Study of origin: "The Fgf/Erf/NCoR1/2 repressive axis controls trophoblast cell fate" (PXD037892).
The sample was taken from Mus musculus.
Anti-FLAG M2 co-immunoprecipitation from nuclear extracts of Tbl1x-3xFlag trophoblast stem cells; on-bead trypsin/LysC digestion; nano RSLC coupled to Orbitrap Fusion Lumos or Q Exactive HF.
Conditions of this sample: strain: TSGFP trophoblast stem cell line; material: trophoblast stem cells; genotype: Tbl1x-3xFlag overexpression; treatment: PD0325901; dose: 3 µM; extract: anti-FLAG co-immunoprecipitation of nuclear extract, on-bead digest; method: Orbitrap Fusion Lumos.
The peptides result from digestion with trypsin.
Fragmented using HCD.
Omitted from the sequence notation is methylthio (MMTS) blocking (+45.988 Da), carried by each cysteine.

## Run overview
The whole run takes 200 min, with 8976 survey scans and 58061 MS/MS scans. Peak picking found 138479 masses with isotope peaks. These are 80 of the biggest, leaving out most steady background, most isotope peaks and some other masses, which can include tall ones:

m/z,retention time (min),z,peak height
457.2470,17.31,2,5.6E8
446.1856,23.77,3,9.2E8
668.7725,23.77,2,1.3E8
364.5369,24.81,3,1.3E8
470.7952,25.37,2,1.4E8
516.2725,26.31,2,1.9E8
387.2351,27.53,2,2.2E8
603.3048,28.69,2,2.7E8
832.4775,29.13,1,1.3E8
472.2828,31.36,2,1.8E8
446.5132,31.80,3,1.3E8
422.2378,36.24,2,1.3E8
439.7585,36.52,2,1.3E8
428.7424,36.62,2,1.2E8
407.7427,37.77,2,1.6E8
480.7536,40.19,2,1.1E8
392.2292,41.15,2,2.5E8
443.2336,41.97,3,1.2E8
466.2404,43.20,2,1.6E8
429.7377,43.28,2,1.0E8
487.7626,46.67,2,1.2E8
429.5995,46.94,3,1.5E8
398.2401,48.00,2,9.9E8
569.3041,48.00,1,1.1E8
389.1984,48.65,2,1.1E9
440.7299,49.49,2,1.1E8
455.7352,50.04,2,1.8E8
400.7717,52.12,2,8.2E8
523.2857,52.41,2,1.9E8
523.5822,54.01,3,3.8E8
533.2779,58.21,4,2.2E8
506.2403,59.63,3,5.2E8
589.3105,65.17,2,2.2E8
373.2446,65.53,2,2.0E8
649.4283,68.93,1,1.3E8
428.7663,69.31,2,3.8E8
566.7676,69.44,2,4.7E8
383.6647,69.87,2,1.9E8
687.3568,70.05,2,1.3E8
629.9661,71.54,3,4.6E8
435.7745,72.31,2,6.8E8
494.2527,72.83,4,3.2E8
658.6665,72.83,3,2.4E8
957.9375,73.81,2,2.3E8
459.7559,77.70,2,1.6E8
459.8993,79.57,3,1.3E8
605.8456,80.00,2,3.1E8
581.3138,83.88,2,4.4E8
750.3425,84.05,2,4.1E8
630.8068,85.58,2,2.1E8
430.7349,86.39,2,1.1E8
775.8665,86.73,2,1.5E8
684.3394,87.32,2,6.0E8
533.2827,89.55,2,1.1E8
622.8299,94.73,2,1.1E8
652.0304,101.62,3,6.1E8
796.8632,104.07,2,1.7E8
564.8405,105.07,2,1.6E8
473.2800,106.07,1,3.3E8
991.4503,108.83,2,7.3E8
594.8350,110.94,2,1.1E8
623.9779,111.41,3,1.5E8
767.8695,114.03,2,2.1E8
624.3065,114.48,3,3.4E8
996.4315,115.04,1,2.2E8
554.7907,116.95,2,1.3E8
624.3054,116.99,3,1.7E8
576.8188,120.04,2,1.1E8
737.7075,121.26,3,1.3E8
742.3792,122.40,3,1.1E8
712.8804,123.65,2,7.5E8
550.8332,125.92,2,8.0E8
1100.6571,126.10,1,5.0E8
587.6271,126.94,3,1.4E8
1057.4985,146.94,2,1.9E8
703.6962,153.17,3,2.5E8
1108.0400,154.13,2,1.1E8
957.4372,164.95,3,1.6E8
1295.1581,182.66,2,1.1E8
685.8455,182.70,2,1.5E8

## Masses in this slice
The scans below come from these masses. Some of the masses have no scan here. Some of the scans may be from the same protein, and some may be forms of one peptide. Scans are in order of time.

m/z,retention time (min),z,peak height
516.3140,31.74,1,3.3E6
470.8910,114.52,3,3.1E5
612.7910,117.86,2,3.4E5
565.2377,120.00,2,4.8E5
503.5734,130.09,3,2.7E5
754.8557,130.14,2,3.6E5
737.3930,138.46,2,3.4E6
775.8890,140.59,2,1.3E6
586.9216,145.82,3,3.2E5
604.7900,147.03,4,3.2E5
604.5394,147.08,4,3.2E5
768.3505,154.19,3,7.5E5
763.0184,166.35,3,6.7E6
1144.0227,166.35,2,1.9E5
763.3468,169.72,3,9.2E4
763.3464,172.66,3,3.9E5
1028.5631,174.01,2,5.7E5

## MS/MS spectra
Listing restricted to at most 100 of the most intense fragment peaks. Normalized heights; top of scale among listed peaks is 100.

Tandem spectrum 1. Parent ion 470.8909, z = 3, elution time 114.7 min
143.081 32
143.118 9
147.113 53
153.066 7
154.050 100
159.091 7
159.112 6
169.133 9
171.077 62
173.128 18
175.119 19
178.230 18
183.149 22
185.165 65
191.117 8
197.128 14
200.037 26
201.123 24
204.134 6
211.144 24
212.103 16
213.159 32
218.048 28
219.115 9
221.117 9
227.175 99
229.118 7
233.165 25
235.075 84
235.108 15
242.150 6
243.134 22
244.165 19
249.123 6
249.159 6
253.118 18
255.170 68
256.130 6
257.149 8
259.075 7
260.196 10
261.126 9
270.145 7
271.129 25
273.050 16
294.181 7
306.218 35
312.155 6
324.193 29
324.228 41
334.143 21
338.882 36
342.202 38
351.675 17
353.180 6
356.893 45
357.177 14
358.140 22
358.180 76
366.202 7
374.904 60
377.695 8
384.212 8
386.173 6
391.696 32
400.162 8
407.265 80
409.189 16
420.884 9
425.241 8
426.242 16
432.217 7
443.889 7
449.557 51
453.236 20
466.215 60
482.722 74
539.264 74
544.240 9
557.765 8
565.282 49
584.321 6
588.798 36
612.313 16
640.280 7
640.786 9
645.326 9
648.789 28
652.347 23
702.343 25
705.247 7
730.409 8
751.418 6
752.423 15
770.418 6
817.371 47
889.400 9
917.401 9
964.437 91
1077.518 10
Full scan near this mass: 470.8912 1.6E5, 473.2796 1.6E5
Identified fragments:
- y1 +K, 147.113
- y2 +L, 260.196
- y3 +C, 409.189
- y4 +G, 466.215
- y5 +V, 565.282
- y6 +H, 702.343
- y6++, 351.675
- y7 +D, 817.371
- y8 +F, 964.437
- y8++, 482.722
- y9 +L, 1077.518
- y9++, 539.264
- y10++ +V, 588.798
- b2 +SM[Oxidation], 235.075
- b3 +V, 334.143
- b2-CH4SO, 171.077
- b3-CH4SO, 270.145
- b6-CH4SO, 645.326
- prec-CH4SO+++, 449.557
- internal FDH, 400.162
Proposed sequence: SM[Oxidation]VLFDHVGCLK
Certainty: confident
Source protein: DNA topoisomerase 2-alpha (Top2a, Q01320)

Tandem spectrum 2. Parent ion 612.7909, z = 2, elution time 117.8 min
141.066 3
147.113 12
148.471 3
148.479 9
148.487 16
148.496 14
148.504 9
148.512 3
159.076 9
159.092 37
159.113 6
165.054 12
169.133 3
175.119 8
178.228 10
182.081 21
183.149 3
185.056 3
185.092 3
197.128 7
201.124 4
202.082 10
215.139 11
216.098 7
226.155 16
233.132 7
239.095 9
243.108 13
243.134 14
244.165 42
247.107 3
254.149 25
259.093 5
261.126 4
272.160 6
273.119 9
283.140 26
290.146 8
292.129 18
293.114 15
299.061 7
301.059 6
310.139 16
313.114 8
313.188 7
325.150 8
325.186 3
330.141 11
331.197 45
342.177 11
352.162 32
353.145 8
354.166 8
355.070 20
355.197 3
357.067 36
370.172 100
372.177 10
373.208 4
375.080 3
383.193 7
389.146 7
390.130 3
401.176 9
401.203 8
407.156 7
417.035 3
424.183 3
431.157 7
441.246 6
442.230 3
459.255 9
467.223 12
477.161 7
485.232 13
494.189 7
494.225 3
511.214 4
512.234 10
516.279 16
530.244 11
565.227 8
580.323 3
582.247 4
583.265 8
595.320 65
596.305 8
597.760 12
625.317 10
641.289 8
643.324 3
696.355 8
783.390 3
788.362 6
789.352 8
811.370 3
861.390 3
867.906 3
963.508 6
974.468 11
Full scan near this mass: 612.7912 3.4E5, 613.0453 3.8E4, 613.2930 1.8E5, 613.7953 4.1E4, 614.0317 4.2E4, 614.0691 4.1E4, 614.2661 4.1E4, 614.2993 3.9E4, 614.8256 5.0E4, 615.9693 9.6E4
Identified fragments:
- y1 +Y, 182.081
- y2 +Q, 310.139
- y3 +N, 424.183
- y4 +S, 511.214
- y5 +A, 582.247
- b2 +GT, 159.076
- b3 +I, 272.160
- b4 +E, 401.203
- b5 +E, 530.244
- b6 +L, 643.324
- y2-H2O, 292.129
- y2-NH3, 293.114
- y3-NH3, 407.156
- y4-NH3, 494.189
- y5-NH3, 565.227
- b2-H2O, 141.066
- b3-H2O, 254.149
- b4-H2O, 383.193
- b5-H2O, 512.234
- b6-H2O, 625.317
- b7-H2O, 696.355
- b8-H2O, 783.390
- a3, 244.165
- a4, 373.208
- internal ASN, 273.119
- internal SNQ, 330.141
- internal IEE-H2O, 354.166
- internal IEE, 372.177
- internal ASNQ, 401.176
Proposed sequence: GTIEELASNQY
Certainty: confident
Source protein: DNA topoisomerase 2-alpha (Top2a, Q01320)

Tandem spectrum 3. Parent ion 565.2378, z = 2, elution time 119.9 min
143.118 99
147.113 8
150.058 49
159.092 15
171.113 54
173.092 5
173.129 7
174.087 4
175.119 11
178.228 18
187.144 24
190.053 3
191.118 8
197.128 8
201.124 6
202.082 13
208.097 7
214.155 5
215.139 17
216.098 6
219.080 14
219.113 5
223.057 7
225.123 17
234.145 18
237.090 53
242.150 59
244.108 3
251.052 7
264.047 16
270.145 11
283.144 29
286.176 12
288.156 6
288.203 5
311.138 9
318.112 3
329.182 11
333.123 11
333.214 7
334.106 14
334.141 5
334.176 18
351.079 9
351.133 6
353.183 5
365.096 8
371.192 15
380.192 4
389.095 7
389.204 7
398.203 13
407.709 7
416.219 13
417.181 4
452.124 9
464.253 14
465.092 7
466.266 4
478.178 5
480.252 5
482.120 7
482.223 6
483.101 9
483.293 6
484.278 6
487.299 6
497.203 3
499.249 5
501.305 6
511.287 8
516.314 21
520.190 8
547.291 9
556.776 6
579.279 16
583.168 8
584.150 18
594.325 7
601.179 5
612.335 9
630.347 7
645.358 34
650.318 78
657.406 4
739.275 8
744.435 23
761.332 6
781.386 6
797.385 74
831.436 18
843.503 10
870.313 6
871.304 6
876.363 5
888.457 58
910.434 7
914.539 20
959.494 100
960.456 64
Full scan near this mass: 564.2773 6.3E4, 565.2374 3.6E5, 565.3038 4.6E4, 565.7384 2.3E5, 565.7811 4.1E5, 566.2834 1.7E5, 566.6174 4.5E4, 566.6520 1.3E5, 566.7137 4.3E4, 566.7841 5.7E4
Identified fragments:
- y1 +M, 150.058
- y2 +S, 237.090
- y3 +N, 351.133
- y5 +TC, 601.179
- b2 +LQ, 242.150
- b3 +S, 329.182
- b4 +S, 416.219
- b6 +LT, 630.347
- y2-H2O, 219.080
- y3-H2O, 333.123
- y3-NH3, 334.106
- y4-H2O, 482.120
- y4-NH3, 483.101
- y5-H2O, 583.168
- y5-NH3, 584.150
- y8-H2O, 870.313
- y8-NH3, 871.304
- b2-NH3, 225.123
- b4-H2O, 398.203
- b5-H2O, 511.287
- b6-H2O, 612.335
- b7-H2O, 761.332
- b8-NH3, 876.363
- a2, 214.155
- internal SSL-H2O, 270.145
- internal SSL, 288.156
- internal CNS, 351.079
- internal TCN, 365.096
- internal SSLT, 389.204
- internal TCNS, 452.124
- internal LTCN, 478.178
Proposed sequence: LQSSLTCNSM
Certainty: confident
Source protein: DNA topoisomerase 2-alpha (Top2a, Q01320)

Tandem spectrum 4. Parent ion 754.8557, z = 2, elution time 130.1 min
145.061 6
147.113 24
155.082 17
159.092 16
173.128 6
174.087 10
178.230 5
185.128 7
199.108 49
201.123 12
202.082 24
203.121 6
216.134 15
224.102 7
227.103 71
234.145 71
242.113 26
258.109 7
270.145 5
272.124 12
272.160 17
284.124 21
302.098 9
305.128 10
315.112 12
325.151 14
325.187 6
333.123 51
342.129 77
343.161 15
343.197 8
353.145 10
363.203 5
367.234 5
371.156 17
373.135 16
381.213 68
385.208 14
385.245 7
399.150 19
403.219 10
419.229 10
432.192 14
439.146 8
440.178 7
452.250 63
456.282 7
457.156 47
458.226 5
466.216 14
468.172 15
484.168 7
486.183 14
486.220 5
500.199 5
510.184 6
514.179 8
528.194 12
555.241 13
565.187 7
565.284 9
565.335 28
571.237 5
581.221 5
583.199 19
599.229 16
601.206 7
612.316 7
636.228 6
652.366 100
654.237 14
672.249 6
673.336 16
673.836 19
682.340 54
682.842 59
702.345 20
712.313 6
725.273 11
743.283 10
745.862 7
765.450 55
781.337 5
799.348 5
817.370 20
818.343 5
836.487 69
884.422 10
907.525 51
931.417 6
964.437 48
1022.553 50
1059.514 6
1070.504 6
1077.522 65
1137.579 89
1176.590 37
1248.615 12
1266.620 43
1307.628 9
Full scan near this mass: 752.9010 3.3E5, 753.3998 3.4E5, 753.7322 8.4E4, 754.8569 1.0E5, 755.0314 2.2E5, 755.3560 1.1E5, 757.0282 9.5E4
Relative to scan 1, this peptide measures about 98.05 Da heavier. Shared peaks include that scan's y1, y4, y5, y6, y7, y8 and y9. Moved by the same mass: scan 1's b2 to 333.123 (b3 here), b3 to 432.192 (b4 here).
Identified fragments:
- y1 +K, 147.113
- y4 +GCL, 466.216
- y5 +V, 565.284
- y6 +H, 702.345
- y7 +D, 817.370
- y8 +F, 964.437
- y9 +L, 1077.522
- y10 +V, 1176.590
- y11 +M, 1307.628
- b2 +NS, 202.082
- b3 +M, 333.123
- b4 +V, 432.192
- y6-NH3++, 343.161
- y9-H2O, 1059.514
- b3-H2O, 315.112
- a2, 174.087
- a3, 305.128
Proposed sequence: NSMVLFDHVGCLK
Certainty: confident
Source protein: DNA topoisomerase 2-alpha (Top2a, Q01320)

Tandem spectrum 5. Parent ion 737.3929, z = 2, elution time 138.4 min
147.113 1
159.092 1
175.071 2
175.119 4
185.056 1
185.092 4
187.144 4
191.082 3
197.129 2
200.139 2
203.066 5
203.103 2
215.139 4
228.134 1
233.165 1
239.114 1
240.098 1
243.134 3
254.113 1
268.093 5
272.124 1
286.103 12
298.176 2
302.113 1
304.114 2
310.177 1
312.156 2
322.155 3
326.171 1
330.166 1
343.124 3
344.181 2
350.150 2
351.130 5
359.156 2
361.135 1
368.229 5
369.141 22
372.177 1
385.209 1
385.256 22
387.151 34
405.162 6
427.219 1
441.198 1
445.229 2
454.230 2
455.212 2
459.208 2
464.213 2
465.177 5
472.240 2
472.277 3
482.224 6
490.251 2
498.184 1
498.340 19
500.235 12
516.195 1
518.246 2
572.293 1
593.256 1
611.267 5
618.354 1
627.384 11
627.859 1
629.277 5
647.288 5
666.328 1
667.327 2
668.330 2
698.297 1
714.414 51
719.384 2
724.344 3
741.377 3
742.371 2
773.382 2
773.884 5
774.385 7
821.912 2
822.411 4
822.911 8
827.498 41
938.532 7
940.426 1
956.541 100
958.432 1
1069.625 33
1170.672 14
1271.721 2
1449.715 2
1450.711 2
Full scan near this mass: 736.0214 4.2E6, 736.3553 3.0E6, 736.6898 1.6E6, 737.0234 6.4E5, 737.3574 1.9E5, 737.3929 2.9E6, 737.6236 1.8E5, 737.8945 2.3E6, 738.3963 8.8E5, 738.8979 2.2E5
Identified fragments:
- y1 +R, 175.119
- y3 +PI, 385.256
- y4 +L, 498.340
- y5 +E, 627.384
- y6 +S, 714.414
- y7 +I, 827.498
- y8 +E, 956.541
- y9 +I, 1069.625
- y10 +T, 1170.672
- y11 +T, 1271.721
- b2 +DS, 203.066
- b3 +T, 304.114
- b4 +T, 405.162
- b5 +I, 518.246
- b6 +E, 647.288
- y3-NH3, 368.229
- y8-H2O, 938.532
- b2-H2O, 185.056
- b3-H2O, 286.103
- b4-H2O, 387.151
- b5-H2O, 500.235
- b6-H2O, 629.277
- b9-H2O, 958.432
- a2, 175.071
- a5, 490.251
- internal TT-H2O, 185.092
- internal TI-CO, 187.144
- internal TI-H2O, 197.129
- internal TT, 203.103
- internal TI, 215.139
- internal IE, 243.134
- internal EIS-H2O, 312.156
- internal TIE-H2O, 326.171
- internal EIS, 330.166
- internal TIE, 344.181
- internal SELP, 427.219
- internal TTIE, 445.229
- internal EISE, 459.208
Proposed sequence: DSTTIEISELPIR
Certainty: confident
Source protein: DNA topoisomerase 2-alpha (Top2a, Q01320)

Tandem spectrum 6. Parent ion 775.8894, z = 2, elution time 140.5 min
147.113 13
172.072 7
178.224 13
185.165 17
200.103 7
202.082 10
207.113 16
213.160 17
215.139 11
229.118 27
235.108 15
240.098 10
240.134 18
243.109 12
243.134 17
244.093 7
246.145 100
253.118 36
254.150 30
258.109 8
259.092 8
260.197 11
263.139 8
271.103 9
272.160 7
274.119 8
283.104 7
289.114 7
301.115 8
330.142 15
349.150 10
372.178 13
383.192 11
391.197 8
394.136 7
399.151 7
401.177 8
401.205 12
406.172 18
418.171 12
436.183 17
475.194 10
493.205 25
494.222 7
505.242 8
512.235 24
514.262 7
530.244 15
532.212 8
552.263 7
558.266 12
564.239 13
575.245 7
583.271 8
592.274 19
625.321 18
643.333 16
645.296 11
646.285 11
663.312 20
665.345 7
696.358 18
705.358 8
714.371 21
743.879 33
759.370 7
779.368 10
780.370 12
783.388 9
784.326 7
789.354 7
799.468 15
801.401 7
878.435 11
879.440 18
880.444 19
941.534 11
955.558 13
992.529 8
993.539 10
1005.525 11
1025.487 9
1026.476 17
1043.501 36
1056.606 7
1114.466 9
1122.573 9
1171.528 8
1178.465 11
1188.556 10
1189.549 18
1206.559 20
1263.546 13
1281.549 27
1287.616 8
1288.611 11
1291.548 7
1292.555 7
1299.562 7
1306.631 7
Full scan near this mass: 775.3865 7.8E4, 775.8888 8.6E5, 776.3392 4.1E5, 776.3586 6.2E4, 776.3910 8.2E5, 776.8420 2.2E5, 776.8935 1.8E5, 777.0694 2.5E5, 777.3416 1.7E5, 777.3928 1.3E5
Compared with scan 2, the neutral mass is about 326.20 Da heavier. Shared peaks include scan 2's b3, b4, b5 and b6.
Identified fragments:
- y2 +IN, 246.145
- b3 +GTI, 272.160
- b4 +E, 401.205
- b5 +E, 530.244
- b6 +L, 643.333
- b7 +A, 714.371
- b8 +S, 801.401
- b10 +NQ, 1043.501
- b11 +Y, 1206.559
- y2-NH3, 229.118
- b3-H2O, 254.150
- b4-H2O, 383.192
- b5-H2O, 512.235
- b6-H2O, 625.321
- b7-H2O, 696.358
- b8-H2O, 783.388
- b10-H2O, 1025.487
- b10-NH3, 1026.476
- b11-H2O, 1188.556
- b11-NH3, 1189.549
- b12-H2O, 1287.616
- b12-NH3, 1288.611
- internal SNQ, 330.142
- internal IEE, 372.178
- internal QYV, 391.197
- internal ASNQ, 401.177
- internal NQY, 406.172
- internal SNQY, 493.205
- internal NQYV, 505.242
Proposed sequence: GTIEELASNQYVIN
Certainty: confident
Source protein: DNA topoisomerase 2-alpha (Top2a, Q01320)

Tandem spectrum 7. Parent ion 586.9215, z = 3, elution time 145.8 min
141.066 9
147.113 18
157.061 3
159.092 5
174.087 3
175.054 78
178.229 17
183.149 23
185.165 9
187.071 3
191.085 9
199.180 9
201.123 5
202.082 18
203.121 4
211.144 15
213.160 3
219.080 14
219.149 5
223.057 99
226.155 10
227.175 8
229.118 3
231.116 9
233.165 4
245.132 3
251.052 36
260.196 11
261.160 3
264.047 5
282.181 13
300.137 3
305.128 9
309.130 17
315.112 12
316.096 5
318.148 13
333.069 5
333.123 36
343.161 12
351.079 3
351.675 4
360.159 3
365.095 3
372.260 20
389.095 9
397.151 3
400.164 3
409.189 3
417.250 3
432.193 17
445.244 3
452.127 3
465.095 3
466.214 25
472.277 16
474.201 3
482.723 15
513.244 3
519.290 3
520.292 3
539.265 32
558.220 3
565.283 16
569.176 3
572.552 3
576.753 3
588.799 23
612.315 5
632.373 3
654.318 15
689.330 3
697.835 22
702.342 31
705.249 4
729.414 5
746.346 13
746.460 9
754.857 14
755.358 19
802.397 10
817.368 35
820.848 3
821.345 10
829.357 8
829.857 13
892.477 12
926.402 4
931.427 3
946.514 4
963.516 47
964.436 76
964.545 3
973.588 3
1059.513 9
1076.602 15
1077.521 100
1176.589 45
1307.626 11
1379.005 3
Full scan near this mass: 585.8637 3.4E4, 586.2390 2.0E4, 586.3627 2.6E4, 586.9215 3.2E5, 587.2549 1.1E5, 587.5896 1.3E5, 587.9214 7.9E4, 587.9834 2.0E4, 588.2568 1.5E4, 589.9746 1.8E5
Relative to scan 4, the neutral mass is about 250.05 Da heavier. Shared peaks include that scan's y4, y5, y6, y7, y8, y9, y10 and y11. Shifted by that mass: that scan's b2 to 452.127 (b4 here).
Identified fragments:
- y1 +K, 147.113
- y2 +L, 260.196
- y3 +C, 409.189
- y4 +G, 466.214
- y5 +V, 565.283
- y6 +H, 702.342
- y6++, 351.675
- y7 +D, 817.368
- y8 +F, 964.436
- y8++, 482.723
- y9 +L, 1077.521
- y9++, 539.265
- y10 +V, 1176.589
- y10++, 588.799
- y11 +M, 1307.626
- y11++, 654.318
- y12++ +S, 697.835
- y13++ +N, 754.857
- y14++ +C, 829.357
- b2 +TC, 251.052
- b3 +N, 365.095
- b4 +S, 452.127
- y6-NH3++, 343.161
- y9-H2O, 1059.513
- y13-NH3++, 746.346
- y14-NH3++, 820.848
- a2, 223.057
- internal NS-CO, 174.087
- internal VL-CO, 185.165
- internal SM-CO, 191.085
- internal NS, 202.082
- internal MV-CO, 203.121
- internal VL, 213.160
- internal SM, 219.080
- internal MV, 231.116
- internal LF-CO, 233.165
- internal LF, 261.160
- internal CN, 264.047
- internal SMV-H2O, 300.137
- internal NSM-H2O, 315.112
- internal SMV, 318.148
- internal CNS-H2O, 333.069
- internal NSM, 333.123
- internal CNS, 351.079
- internal FDH, 400.164
- internal NSMV, 432.193
- internal LFDH, 513.244
- y13++ isotope, 755.358
- y14++ isotope, 829.857
Proposed sequence: TCNSMVLFDHVGCLK
Certainty: confident
Source protein: DNA topoisomerase 2-alpha (Top2a, Q01320)

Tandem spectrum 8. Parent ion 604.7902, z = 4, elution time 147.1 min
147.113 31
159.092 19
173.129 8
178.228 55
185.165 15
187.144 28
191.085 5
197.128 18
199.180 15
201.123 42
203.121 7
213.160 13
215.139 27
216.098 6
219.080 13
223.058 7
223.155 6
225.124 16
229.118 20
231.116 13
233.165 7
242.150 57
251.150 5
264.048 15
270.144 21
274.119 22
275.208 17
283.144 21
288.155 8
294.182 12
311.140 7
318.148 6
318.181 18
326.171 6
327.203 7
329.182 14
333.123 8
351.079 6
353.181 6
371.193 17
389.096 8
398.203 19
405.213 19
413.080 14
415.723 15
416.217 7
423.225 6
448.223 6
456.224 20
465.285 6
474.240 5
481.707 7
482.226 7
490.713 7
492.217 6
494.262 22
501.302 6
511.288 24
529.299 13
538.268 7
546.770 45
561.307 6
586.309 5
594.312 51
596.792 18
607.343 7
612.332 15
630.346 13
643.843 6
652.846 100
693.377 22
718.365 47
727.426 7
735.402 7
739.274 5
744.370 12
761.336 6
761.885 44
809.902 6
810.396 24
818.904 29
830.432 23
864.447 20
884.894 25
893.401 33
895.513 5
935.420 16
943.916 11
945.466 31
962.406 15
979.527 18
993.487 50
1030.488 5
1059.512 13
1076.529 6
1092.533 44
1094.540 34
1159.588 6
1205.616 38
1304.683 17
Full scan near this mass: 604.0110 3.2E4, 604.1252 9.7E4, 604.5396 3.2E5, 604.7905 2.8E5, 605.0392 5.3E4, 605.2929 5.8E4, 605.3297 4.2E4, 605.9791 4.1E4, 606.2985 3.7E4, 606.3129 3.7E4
Identified fragments:
- y1 +K, 147.113
- y2 +K, 275.208
- y5 +GCL, 594.312
- y6 +V, 693.377
- y7 +H, 830.432
- y7++, 415.723
- y8 +D, 945.466
- y9 +F, 1092.533
- y9++, 546.770
- y10 +L, 1205.616
- y11 +V, 1304.683
- y11++, 652.846
- y12++ +M, 718.365
- y13++ +S, 761.885
- y14++ +N, 818.904
- b2 +LQ, 242.150
- b3 +S, 329.182
- b4 +S, 416.217
- b5 +L, 529.299
- b6 +T, 630.346
- y11-H2O++, 643.843
- y14-H2O++, 809.902
- y14-NH3++, 810.396
- y15-NH3++, 884.894
- y16-NH3++, 935.420
- b2-NH3, 225.124
- b4-H2O, 398.203
- b5-H2O, 511.288
- b6-H2O, 612.332
- b7-H2O, 761.336
- b9-H2O, 962.406
- a5, 501.302
- internal SL-CO, 173.129
- internal VL-CO, 185.165
- internal LT-CO, 187.144
- internal SM-CO, 191.085
- internal LT-H2O, 197.128
- internal SL, 201.123
- internal MV-CO, 203.121
- internal VL, 213.160
- internal LT, 215.139
- internal QS, 216.098
- internal SM, 219.080
- internal MV, 231.116
- internal CN, 264.048
- internal SSL-H2O, 270.144
- internal SSL, 288.155
- internal SMV, 318.148
- internal NSM, 333.123
- internal CNS, 351.079
Proposed sequence: LQSSLTCNSMVLFDHVGCLKK isolated at M+1
Certainty: confident
Source protein: DNA topoisomerase 2-alpha (Top2a, Q01320)

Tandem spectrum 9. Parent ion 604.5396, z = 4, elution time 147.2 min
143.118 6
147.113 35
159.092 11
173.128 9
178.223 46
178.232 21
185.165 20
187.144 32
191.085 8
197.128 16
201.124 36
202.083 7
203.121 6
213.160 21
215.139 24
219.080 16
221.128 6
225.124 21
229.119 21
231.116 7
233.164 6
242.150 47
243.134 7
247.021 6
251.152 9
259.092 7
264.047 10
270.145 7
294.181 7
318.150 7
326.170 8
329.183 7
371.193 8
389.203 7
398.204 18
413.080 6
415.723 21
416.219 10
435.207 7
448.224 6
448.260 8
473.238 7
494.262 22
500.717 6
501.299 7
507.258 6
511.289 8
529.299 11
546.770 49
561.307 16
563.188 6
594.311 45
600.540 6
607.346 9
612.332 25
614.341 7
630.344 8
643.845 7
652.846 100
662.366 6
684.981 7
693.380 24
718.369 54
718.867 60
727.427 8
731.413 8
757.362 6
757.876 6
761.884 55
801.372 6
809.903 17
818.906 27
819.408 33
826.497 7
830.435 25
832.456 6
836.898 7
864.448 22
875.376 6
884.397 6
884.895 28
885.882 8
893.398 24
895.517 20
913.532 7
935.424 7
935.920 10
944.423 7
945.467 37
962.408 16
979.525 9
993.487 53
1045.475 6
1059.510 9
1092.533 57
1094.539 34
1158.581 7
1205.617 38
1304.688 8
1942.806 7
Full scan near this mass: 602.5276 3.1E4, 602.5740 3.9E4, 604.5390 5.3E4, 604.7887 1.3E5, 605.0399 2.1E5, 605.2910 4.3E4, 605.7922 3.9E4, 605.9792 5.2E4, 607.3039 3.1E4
Compared with scan 3, the neutral mass is about 1285.67 Da heavier. The peaks in common include scan 3's b2, b3, b4 and b6.
Identified fragments:
- y1 +K, 147.113
- y5, 594.311
- y6 +V, 693.380
- y7 +H, 830.435
- y7++, 415.723
- y8 +D, 945.467
- y8++, 473.238
- y9 +F, 1092.533
- y9++, 546.770
- y10 +L, 1205.617
- y11 +V, 1304.688
- y11++, 652.846
- y12++ +M, 718.369
- y13++ +S, 761.884
- y14++ +N, 818.906
- b2 +LQ, 242.150
- b3 +S, 329.183
- b4 +S, 416.219
- b5 +L, 529.299
- b6 +T, 630.344
- y11-H2O++, 643.845
- y14-H2O++, 809.903
- y15-H2O++, 884.397
- y15-NH3++, 884.895
- y16-NH3++, 935.424
- b2-NH3, 225.124
- b4-H2O, 398.204
- b5-H2O, 511.289
- b6-H2O, 612.332
- b8-H2O, 875.376
- b9-H2O, 962.408
- internal SL-CO, 173.128
- internal VL-CO, 185.165
- internal LT-CO, 187.144
- internal SM-CO, 191.085
- internal LT-H2O, 197.128
- internal SL, 201.124
- internal NS, 202.083
- internal MV-CO, 203.121
- internal VL, 213.160
- internal LT, 215.139
- internal SM, 219.080
- internal MV, 231.116
- internal CN, 264.047
- internal SMV, 318.150
- internal SSLT, 389.203
- y12++ isotope, 718.867
- y14++ isotope, 819.408
- y16-NH3++ isotope, 935.920
Proposed sequence: LQSSLTCNSMVLFDHVGCLKK
Certainty: confident
Source protein: DNA topoisomerase 2-alpha (Top2a, Q01320)

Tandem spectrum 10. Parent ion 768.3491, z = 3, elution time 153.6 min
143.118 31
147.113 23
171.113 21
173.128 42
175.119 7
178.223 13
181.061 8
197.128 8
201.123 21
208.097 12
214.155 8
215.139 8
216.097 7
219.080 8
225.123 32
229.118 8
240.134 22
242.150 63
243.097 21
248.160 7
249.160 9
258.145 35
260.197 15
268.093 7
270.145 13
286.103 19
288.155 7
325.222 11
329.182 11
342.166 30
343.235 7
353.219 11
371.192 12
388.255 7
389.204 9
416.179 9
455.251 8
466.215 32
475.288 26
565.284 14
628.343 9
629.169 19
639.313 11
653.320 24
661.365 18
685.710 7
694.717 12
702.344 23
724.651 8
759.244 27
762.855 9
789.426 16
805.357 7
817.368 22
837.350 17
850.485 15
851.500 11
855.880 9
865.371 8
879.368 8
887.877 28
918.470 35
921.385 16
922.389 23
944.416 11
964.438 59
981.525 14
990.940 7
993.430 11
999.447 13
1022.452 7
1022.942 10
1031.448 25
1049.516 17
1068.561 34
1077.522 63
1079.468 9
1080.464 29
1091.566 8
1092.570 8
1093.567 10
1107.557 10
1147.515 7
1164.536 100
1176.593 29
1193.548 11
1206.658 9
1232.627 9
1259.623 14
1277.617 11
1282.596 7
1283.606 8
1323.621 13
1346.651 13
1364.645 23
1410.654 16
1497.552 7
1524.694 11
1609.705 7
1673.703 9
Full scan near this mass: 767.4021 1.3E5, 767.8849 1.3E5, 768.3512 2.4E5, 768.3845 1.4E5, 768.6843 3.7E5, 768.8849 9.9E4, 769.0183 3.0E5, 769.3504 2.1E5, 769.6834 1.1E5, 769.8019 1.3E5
Against scan 1, this peptide measures about 892.37 Da heavier. Recurring here: that scan's y1, y2, y4, y5, y6, y7, y8 and y9.
Identified fragments:
- y1 +K, 147.113
- y2 +L, 260.197
- y4 +GC, 466.215
- y5 +V, 565.284
- y6 +H, 702.344
- y7 +D, 817.368
- y8 +F, 964.438
- y9 +L, 1077.522
- y10 +V, 1176.593
- y11 +M[Oxidation], 1323.621
- y12 +S, 1410.654
- y13 +N, 1524.694
- y13++, 762.855
- y14 +C, 1673.703
- y14++, 837.350
- y15++ +T, 887.877
- y16++ +L, 944.416
- y18++ +SS, 1031.448
- b2 +LQ, 242.150
- b3 +S, 329.182
- y11-CH4SO, 1259.623
- y12-CH4SO, 1346.651
- y14-CH4SO, 1609.705
- y14-CH4SO++, 805.357
- y15-CH4SO++, 855.880
- y15-NH3++, 879.368
- y18-CH4SO++, 999.447
- y18-H2O++, 1022.452
- y18-NH3++, 1022.942
- b2-NH3, 225.123
- a2, 214.155
- internal SSL-H2O, 270.145
- internal SSL, 288.155
- internal SSLT, 389.204
Proposed sequence: LQSSLTCNSM[Oxidation]VLFDHVGCLK
Certainty: confident
Source protein: DNA topoisomerase 2-alpha (Top2a, Q01320)

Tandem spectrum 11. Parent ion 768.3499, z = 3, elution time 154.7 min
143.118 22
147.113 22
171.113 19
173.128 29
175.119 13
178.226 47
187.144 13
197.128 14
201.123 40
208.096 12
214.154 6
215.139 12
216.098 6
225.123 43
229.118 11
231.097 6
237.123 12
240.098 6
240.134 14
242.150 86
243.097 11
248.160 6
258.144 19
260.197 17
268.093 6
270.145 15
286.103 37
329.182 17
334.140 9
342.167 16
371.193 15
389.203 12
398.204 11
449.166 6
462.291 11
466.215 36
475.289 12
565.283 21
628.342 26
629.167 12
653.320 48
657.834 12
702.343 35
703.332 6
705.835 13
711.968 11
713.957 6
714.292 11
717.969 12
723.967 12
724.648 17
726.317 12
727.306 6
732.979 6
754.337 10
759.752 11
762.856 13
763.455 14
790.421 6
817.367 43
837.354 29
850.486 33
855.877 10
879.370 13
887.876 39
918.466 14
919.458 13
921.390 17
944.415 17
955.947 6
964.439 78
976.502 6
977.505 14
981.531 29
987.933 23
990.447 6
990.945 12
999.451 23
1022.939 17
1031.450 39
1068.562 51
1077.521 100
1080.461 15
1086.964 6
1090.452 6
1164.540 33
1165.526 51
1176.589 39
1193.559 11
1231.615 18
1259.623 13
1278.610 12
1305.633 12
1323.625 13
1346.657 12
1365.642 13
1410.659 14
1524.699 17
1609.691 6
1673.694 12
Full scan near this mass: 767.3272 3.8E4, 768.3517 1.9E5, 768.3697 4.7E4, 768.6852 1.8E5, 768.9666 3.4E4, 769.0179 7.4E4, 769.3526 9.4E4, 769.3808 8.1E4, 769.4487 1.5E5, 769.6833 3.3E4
The same precursor as scan 10. Recurring here: that scan's y12, y13, y13++, y14, y14++, y15++, y16++ and y18++.
Identified fragments:
- y1 +K, 147.113
- y2 +L, 260.197
- y4 +GC, 466.215
- y5 +V, 565.283
- y6 +H, 702.343
- y7 +D, 817.367
- y8 +F, 964.439
- y9 +L, 1077.521
- y10 +V, 1176.589
- y11 +M[Oxidation], 1323.625
- y12 +S, 1410.659
- y12++, 705.835
- y13 +N, 1524.699
- y13++, 762.856
- y14 +C, 1673.694
- y14++, 837.354
- y15++ +T, 887.876
- y16++ +L, 944.415
- y17++ +S, 987.933
- y18++ +S, 1031.450
- b2 +LQ, 242.150
- b3 +S, 329.182
- y11-CH4SO, 1259.623
- y12-CH4SO, 1346.657
- y13-NH3++, 754.337
- y14-CH4SO, 1609.691
- y15-CH4SO++, 855.877
- y15-NH3++, 879.370
- y18-CH4SO++, 999.451
- y18-NH3++, 1022.939
- y19-NH3++, 1086.964
- b2-NH3, 225.123
- b4-H2O, 398.204
- a2, 214.154
- internal SL-CO, 173.128
- internal LT-CO, 187.144
- internal LT-H2O, 197.128
- internal SL, 201.123
- internal LT, 215.139
- internal QS, 216.098
- internal SM[Oxidation]V, 334.140
- internal SSLT, 389.203
Proposed sequence: LQSSLTCNSM[Oxidation]VLFDHVGCLK
Certainty: confident
Source protein: DNA topoisomerase 2-alpha (Top2a, Q01320)

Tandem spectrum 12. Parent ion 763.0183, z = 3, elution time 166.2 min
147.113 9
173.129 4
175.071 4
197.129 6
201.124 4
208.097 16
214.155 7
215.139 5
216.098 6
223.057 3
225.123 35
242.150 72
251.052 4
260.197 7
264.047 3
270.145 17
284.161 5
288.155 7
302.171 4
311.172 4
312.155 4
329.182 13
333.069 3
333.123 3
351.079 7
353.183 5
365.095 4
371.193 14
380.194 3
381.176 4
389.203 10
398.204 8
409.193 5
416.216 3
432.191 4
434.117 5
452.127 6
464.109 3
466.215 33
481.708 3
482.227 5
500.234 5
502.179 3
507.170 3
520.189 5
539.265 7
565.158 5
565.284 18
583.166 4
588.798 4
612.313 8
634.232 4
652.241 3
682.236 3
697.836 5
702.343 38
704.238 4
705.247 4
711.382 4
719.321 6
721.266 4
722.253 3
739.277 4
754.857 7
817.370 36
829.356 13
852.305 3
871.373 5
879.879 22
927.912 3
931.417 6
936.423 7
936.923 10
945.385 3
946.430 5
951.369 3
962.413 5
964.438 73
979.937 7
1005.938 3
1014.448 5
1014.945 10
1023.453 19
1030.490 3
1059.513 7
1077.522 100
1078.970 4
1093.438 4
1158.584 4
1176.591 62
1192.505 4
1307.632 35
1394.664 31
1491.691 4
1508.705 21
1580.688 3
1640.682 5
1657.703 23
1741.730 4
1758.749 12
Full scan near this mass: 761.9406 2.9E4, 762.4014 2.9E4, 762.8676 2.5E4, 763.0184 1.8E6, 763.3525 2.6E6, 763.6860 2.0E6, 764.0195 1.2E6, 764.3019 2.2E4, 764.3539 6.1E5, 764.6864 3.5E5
Against scan 10, this peptide measures about 15.99 Da lighter. Recurring here: that scan's y2, y4, y5, y6, y7, y8, y9 and y10. Moved by the same mass, divided by the ion's charge: scan 10's y11 to 1307.632, y12 to 1394.664, y13 to 1508.705, y13++ to 754.857, y14 to 1657.703.
Identified fragments:
- y1 +K, 147.113
- y2 +L, 260.197
- y3 +C, 409.193
- y4 +G, 466.215
- y5 +V, 565.284
- y6 +H, 702.343
- y7 +D, 817.370
- y8 +F, 964.438
- y9 +L, 1077.522
- y9++, 539.265
- y10 +V, 1176.591
- y10++, 588.798
- y11 +M, 1307.632
- y12 +S, 1394.664
- y12++, 697.836
- y13 +N, 1508.705
- y13++, 754.857
- y14 +C, 1657.703
- y14++, 829.356
- y15 +T, 1758.749
- y15++, 879.879
- y16++ +L, 936.423
- y17++ +S, 979.937
- y18++ +S, 1023.453
- b2 +LQ, 242.150
- b3 +S, 329.182
- b4 +S, 416.216
- y8-H2O, 946.430
- y9-H2O, 1059.513
- y10-H2O, 1158.584
- y13-NH3, 1491.691
- y14-NH3, 1640.682
- y15-NH3, 1741.730
- y15-NH3++, 871.373
- y16-NH3++, 927.912
- y18-NH3++, 1014.945
- y19-NH3++, 1078.970
- b2-NH3, 225.123
- b3-H2O, 311.172
- b3-NH3, 312.155
- b4-H2O, 398.204
- b9-H2O, 962.413
- b17-NH3++, 931.417
- a2, 214.155
- internal SL-CO, 173.129
- internal SS, 175.071
- internal LT-H2O, 197.129
- internal SL, 201.124
- internal LT, 215.139
- internal QS, 216.098
- internal TC-CO, 223.057
- internal TC, 251.052
- internal CN, 264.047
- internal SSL-H2O, 270.145
- internal SLT-H2O, 284.161
- internal SSL, 288.155
- internal SLT, 302.171
- internal CNS-H2O, 333.069
- internal NSM, 333.123
- internal CNS, 351.079
- internal TCN, 365.095
- internal SSLT, 389.203
- internal NSMV, 432.191
- internal TCNS, 452.127
- y16++ isotope, 936.923
Proposed sequence: LQSSLTCNSMVLFDHVGCLK
Certainty: confident
Source protein: DNA topoisomerase 2-alpha (Top2a, Q01320)

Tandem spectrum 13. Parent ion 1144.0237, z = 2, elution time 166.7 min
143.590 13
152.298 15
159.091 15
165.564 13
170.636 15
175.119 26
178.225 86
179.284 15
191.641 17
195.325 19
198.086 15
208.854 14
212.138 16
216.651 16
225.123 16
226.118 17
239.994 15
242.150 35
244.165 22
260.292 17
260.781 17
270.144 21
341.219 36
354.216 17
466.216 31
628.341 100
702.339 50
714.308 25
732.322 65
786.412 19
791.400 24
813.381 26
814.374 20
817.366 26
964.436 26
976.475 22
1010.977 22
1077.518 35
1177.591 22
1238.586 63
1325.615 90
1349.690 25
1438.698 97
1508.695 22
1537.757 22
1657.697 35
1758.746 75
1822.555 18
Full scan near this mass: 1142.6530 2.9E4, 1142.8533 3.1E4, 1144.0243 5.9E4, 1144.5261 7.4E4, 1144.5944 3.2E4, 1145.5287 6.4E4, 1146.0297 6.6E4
The same neutral mass as scan 12, in a different charge state. Recurring here: that scan's y4, y6, y7, y8, y9, y13, y14 and y15.
Identified fragments:
- y4, 466.216
- y6 +HV, 702.339
- y7 +D, 817.366
- y8 +F, 964.436
- y9 +L, 1077.518
- y13, 1508.695
- y14 +C, 1657.697
- y15 +T, 1758.746
- b2 +LQ, 242.150
- b2-NH3, 225.123
Proposed sequence: LQSSLTCNSMVLFDHVGCLK
Certainty: probable
Source protein: DNA topoisomerase 2-alpha (Top2a, Q01320)

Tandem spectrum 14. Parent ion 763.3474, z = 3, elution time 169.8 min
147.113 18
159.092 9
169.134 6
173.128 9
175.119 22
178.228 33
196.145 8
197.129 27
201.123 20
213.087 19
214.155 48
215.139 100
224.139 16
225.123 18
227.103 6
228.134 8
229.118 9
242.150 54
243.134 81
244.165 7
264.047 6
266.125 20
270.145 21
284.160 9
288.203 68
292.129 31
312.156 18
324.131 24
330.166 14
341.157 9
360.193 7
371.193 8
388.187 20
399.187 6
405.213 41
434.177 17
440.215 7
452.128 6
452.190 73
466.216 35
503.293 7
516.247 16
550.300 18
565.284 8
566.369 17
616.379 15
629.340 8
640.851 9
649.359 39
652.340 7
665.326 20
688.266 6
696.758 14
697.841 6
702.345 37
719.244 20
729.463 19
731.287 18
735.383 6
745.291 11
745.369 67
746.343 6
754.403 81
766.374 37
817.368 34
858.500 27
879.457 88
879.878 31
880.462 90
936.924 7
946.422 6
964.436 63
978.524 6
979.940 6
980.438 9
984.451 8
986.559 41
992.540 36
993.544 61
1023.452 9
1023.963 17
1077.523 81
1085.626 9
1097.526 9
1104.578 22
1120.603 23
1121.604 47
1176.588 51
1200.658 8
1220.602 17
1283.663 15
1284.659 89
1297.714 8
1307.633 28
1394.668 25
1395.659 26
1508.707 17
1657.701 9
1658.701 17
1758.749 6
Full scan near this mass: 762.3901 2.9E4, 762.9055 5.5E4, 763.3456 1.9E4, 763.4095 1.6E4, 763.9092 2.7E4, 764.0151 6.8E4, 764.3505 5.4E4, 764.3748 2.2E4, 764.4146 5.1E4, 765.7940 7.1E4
Against scan 12, this peptide measures about 0.99 Da heavier. Shared peaks include that scan's y12, y12++, y13, y14, y15, y15++, y17++ and y18++. Moved by the same mass: scan 12's b2 to 243.134, b3 to 330.166.
Identified fragments:
- y1 +K, 147.113
- y4 +GCL, 466.216
- y5 +V, 565.284
- y6 +H, 702.345
- y7 +D, 817.368
- y8 +F, 964.436
- y9 +L, 1077.523
- y10 +V, 1176.588
- y11 +M, 1307.633
- y12 +S, 1394.668
- y12++, 697.841
- y13 +N, 1508.707
- y14 +C, 1657.701
- y15 +T, 1758.749
- y15++, 879.878
- y17++ +SL, 979.940
- y18++ +S, 1023.452
- b2 +LQ[Deamidated], 243.134
- b3 +S, 330.166
- y8-H2O, 946.422
- y13-NH3++, 746.343
- b2-H2O, 225.123
- b3-H2O, 312.156
- b4-H2O, 399.187
- a2, 215.139
- internal TCNS, 452.128
- y17++ isotope, 980.438
- y18++ isotope, 1023.963
- y14 isotope, 1658.701
Proposed sequence: LQ[Deamidated]SSLTCNSMVLFDHVGCLK
Certainty: probable
Source protein: DNA topoisomerase 2-alpha (Top2a, Q01320)

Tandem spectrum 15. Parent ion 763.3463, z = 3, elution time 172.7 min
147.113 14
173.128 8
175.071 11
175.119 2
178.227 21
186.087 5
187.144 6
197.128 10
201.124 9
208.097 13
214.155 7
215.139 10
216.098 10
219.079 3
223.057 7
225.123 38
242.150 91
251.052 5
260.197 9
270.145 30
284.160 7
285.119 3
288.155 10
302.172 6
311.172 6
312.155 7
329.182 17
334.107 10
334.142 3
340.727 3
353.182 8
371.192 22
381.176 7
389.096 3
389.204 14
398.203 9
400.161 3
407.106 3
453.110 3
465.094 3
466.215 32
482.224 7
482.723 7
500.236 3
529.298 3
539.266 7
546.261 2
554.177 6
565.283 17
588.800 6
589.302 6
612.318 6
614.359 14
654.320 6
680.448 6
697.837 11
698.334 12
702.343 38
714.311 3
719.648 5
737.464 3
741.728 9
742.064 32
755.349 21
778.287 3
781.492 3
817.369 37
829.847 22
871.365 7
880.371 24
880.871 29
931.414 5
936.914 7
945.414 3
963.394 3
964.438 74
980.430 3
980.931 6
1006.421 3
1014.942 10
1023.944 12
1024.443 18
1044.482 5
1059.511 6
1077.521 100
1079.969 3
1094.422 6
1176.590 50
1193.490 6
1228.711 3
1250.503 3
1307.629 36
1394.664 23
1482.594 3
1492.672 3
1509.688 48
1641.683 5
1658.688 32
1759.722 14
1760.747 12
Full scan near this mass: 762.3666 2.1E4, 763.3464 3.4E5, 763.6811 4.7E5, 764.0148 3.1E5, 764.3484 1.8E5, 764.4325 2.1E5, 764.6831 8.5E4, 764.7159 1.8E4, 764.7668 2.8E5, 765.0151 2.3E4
The same precursor as scan 14, but 3 min later. A modification may sit on another residue here, which would move the fragments between the two sites. Recurring here: scan 14's y6, y7, y8, y9, y10, y11, y12 and y12++.
Identified fragments:
- y1 +K, 147.113
- y2 +L, 260.197
- y4 +GC, 466.215
- y5 +V, 565.283
- y6 +H, 702.343
- y7 +D, 817.369
- y8 +F, 964.438
- y8++, 482.723
- y9 +L, 1077.521
- y9++, 539.266
- y10 +V, 1176.590
- y10++, 588.800
- y11 +M, 1307.629
- y11++, 654.320
- y12 +S, 1394.664
- y12++, 697.837
- y13 +N[Deamidated], 1509.688
- y13++, 755.349
- y14 +C, 1658.688
- y14++, 829.847
- y15 +T, 1759.722
- y15++, 880.371
- y16++ +L, 936.914
- y17++ +S, 980.430
- y18++ +S, 1023.944
- b2 +LQ, 242.150
- b3 +S, 329.182
- b5 +SL, 529.298
- y9-H2O, 1059.511
- y13-NH3, 1492.672
- y15-H2O++, 871.365
- y18-H2O++, 1014.942
- b2-NH3, 225.123
- b3-H2O, 311.172
- b3-NH3, 312.155
- b4-H2O, 398.203
- b9-H2O, 963.394
- b10-H2O, 1094.422
- b11-H2O, 1193.490
- b17-H2O++, 931.414
- a2, 214.155
- internal SL-CO, 173.128
- internal SS, 175.071
- internal LT-CO, 187.144
- internal LT-H2O, 197.128
- internal SL, 201.124
- internal LT, 215.139
- internal QS, 216.098
- internal SM, 219.079
- internal TC-CO, 223.057
- internal TC, 251.052
- internal SSL-H2O, 270.145
- internal SLT-H2O, 284.160
- internal SSL, 288.155
- internal SLT, 302.172
- internal N[Deamidated]SM, 334.107
- internal SSLT, 389.204
- internal FDH, 400.161
- internal TCN[Deamidated]S, 453.110
- y10++ isotope, 589.302
- y12++ isotope, 698.334
- y15++ isotope, 880.871
- y17++ isotope, 980.931
- y18++ isotope, 1024.443
Proposed sequence: LQSSLTCN[Deamidated]SMVLFDHVGCLK
Certainty: confident
Source protein: DNA topoisomerase 2-alpha (Top2a, Q01320)

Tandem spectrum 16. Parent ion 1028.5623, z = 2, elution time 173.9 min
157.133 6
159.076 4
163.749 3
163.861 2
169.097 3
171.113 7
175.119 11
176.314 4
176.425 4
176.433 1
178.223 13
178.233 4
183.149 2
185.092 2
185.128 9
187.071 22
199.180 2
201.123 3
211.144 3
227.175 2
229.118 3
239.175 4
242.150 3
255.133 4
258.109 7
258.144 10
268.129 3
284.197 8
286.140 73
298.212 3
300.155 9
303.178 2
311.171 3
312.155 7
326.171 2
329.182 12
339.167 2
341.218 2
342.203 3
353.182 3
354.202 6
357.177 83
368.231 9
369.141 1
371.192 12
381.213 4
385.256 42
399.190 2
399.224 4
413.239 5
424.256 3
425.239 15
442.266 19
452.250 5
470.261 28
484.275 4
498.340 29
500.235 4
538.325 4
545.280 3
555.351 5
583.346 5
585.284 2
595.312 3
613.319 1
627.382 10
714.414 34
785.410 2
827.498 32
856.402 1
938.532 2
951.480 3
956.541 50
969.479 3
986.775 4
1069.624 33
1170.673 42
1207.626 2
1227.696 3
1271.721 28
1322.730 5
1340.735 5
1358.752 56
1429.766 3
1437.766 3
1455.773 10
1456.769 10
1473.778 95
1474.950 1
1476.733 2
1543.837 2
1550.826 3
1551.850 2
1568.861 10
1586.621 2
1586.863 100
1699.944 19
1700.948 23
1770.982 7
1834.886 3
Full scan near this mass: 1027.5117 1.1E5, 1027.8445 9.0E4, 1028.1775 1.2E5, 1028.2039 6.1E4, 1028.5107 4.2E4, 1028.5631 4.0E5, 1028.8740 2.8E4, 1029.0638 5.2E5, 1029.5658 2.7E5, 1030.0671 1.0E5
Compared with scan 5, this peptide measures about 582.34 Da heavier. The peaks in common include that scan's y4, y5, y6, y7, y8, y9, y10 and y11. Moved by the same mass: scan 5's b2 to 785.410 (b8 here).
Identified fragments:
- y1 +R, 175.119
- y3 +PI, 385.256
- y4 +L, 498.340
- y5 +E, 627.382
- y6 +S, 714.414
- y7 +I, 827.498
- y8 +E, 956.541
- y9 +I, 1069.624
- y10 +T, 1170.673
- y11 +T, 1271.721
- y12 +S, 1358.752
- y13 +D, 1473.778
- y14 +L, 1586.863
- y15 +I, 1699.944
- y16 +A, 1770.982
- b2 +GE, 187.071
- b3 +V, 286.140
- b4 +A, 357.177
- b5 +I, 470.261
- b6 +L, 583.346
- b8 +DS, 785.410
- y3-NH3, 368.231
- y8-H2O, 938.532
- y12-H2O, 1340.735
- y13-H2O, 1455.773
- y14-H2O, 1568.861
- b3-H2O, 268.129
- b4-H2O, 339.167
- b5-H2O, 452.250
- b10-H2O, 969.479
- a2, 159.076
- a3, 258.144
- a4, 329.182
- a5, 442.266
- a6, 555.351
- internal AI-CO, 157.133
- internal VA, 171.113
- internal LP-CO, 183.149
- internal AI, 185.128
- internal IL-CO, 199.180
- internal IS, 201.123
- internal LP, 211.144
- internal IL, 227.175
- internal EV, 229.118
- internal VAI, 284.197
- internal AIL, 298.212
- internal EVA, 300.155
- internal ILD, 342.203
- internal EVAI, 413.239
- y13-H2O isotope, 1456.769
- y15 isotope, 1700.948
Proposed sequence: GEVAILDSTTIEISELPIR
Certainty: confident
Source protein: DNA topoisomerase 2-alpha (Top2a, Q01320)

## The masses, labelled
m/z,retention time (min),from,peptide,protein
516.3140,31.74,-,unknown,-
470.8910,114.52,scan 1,SM[Oxidation]VLFDHVGCLK,Top2a
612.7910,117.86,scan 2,GTIEELASNQY,Top2a
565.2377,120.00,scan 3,LQSSLTCNSM,Top2a
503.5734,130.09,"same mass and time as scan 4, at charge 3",NSMVLFDHVGCLK,Top2a
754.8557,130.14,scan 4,NSMVLFDHVGCLK,Top2a
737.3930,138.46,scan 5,DSTTIEISELPIR,Top2a
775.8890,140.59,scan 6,GTIEELASNQYVIN,Top2a
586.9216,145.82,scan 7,TCNSMVLFDHVGCLK,Top2a
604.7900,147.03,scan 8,LQSSLTCNSMVLFDHVGCLKK isolated at M+1,Top2a
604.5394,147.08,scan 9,LQSSLTCNSMVLFDHVGCLKK,Top2a
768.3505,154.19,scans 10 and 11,LQSSLTCNSM[Oxidation]VLFDHVGCLK,Top2a
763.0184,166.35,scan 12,LQSSLTCNSMVLFDHVGCLK,Top2a
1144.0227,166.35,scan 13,LQSSLTCNSMVLFDHVGCLK,Top2a
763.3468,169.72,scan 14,LQ[Deamidated]SSLTCNSMVLFDHVGCLK,Top2a
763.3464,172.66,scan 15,LQSSLTCN[Deamidated]SMVLFDHVGCLK,Top2a
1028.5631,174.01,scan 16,GEVAILDSTTIEISELPIR,Top2a

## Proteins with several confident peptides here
- Scans 1, 2, 3, 4, 5, 6, 7, 8, 9, 10, 11, 12, 13, 14, 15 and 16: 10 peptides of DNA topoisomerase 2-alpha (Top2a, Q01320). These scans cover residues 896-928 and 990-1010 of its 1528 residues.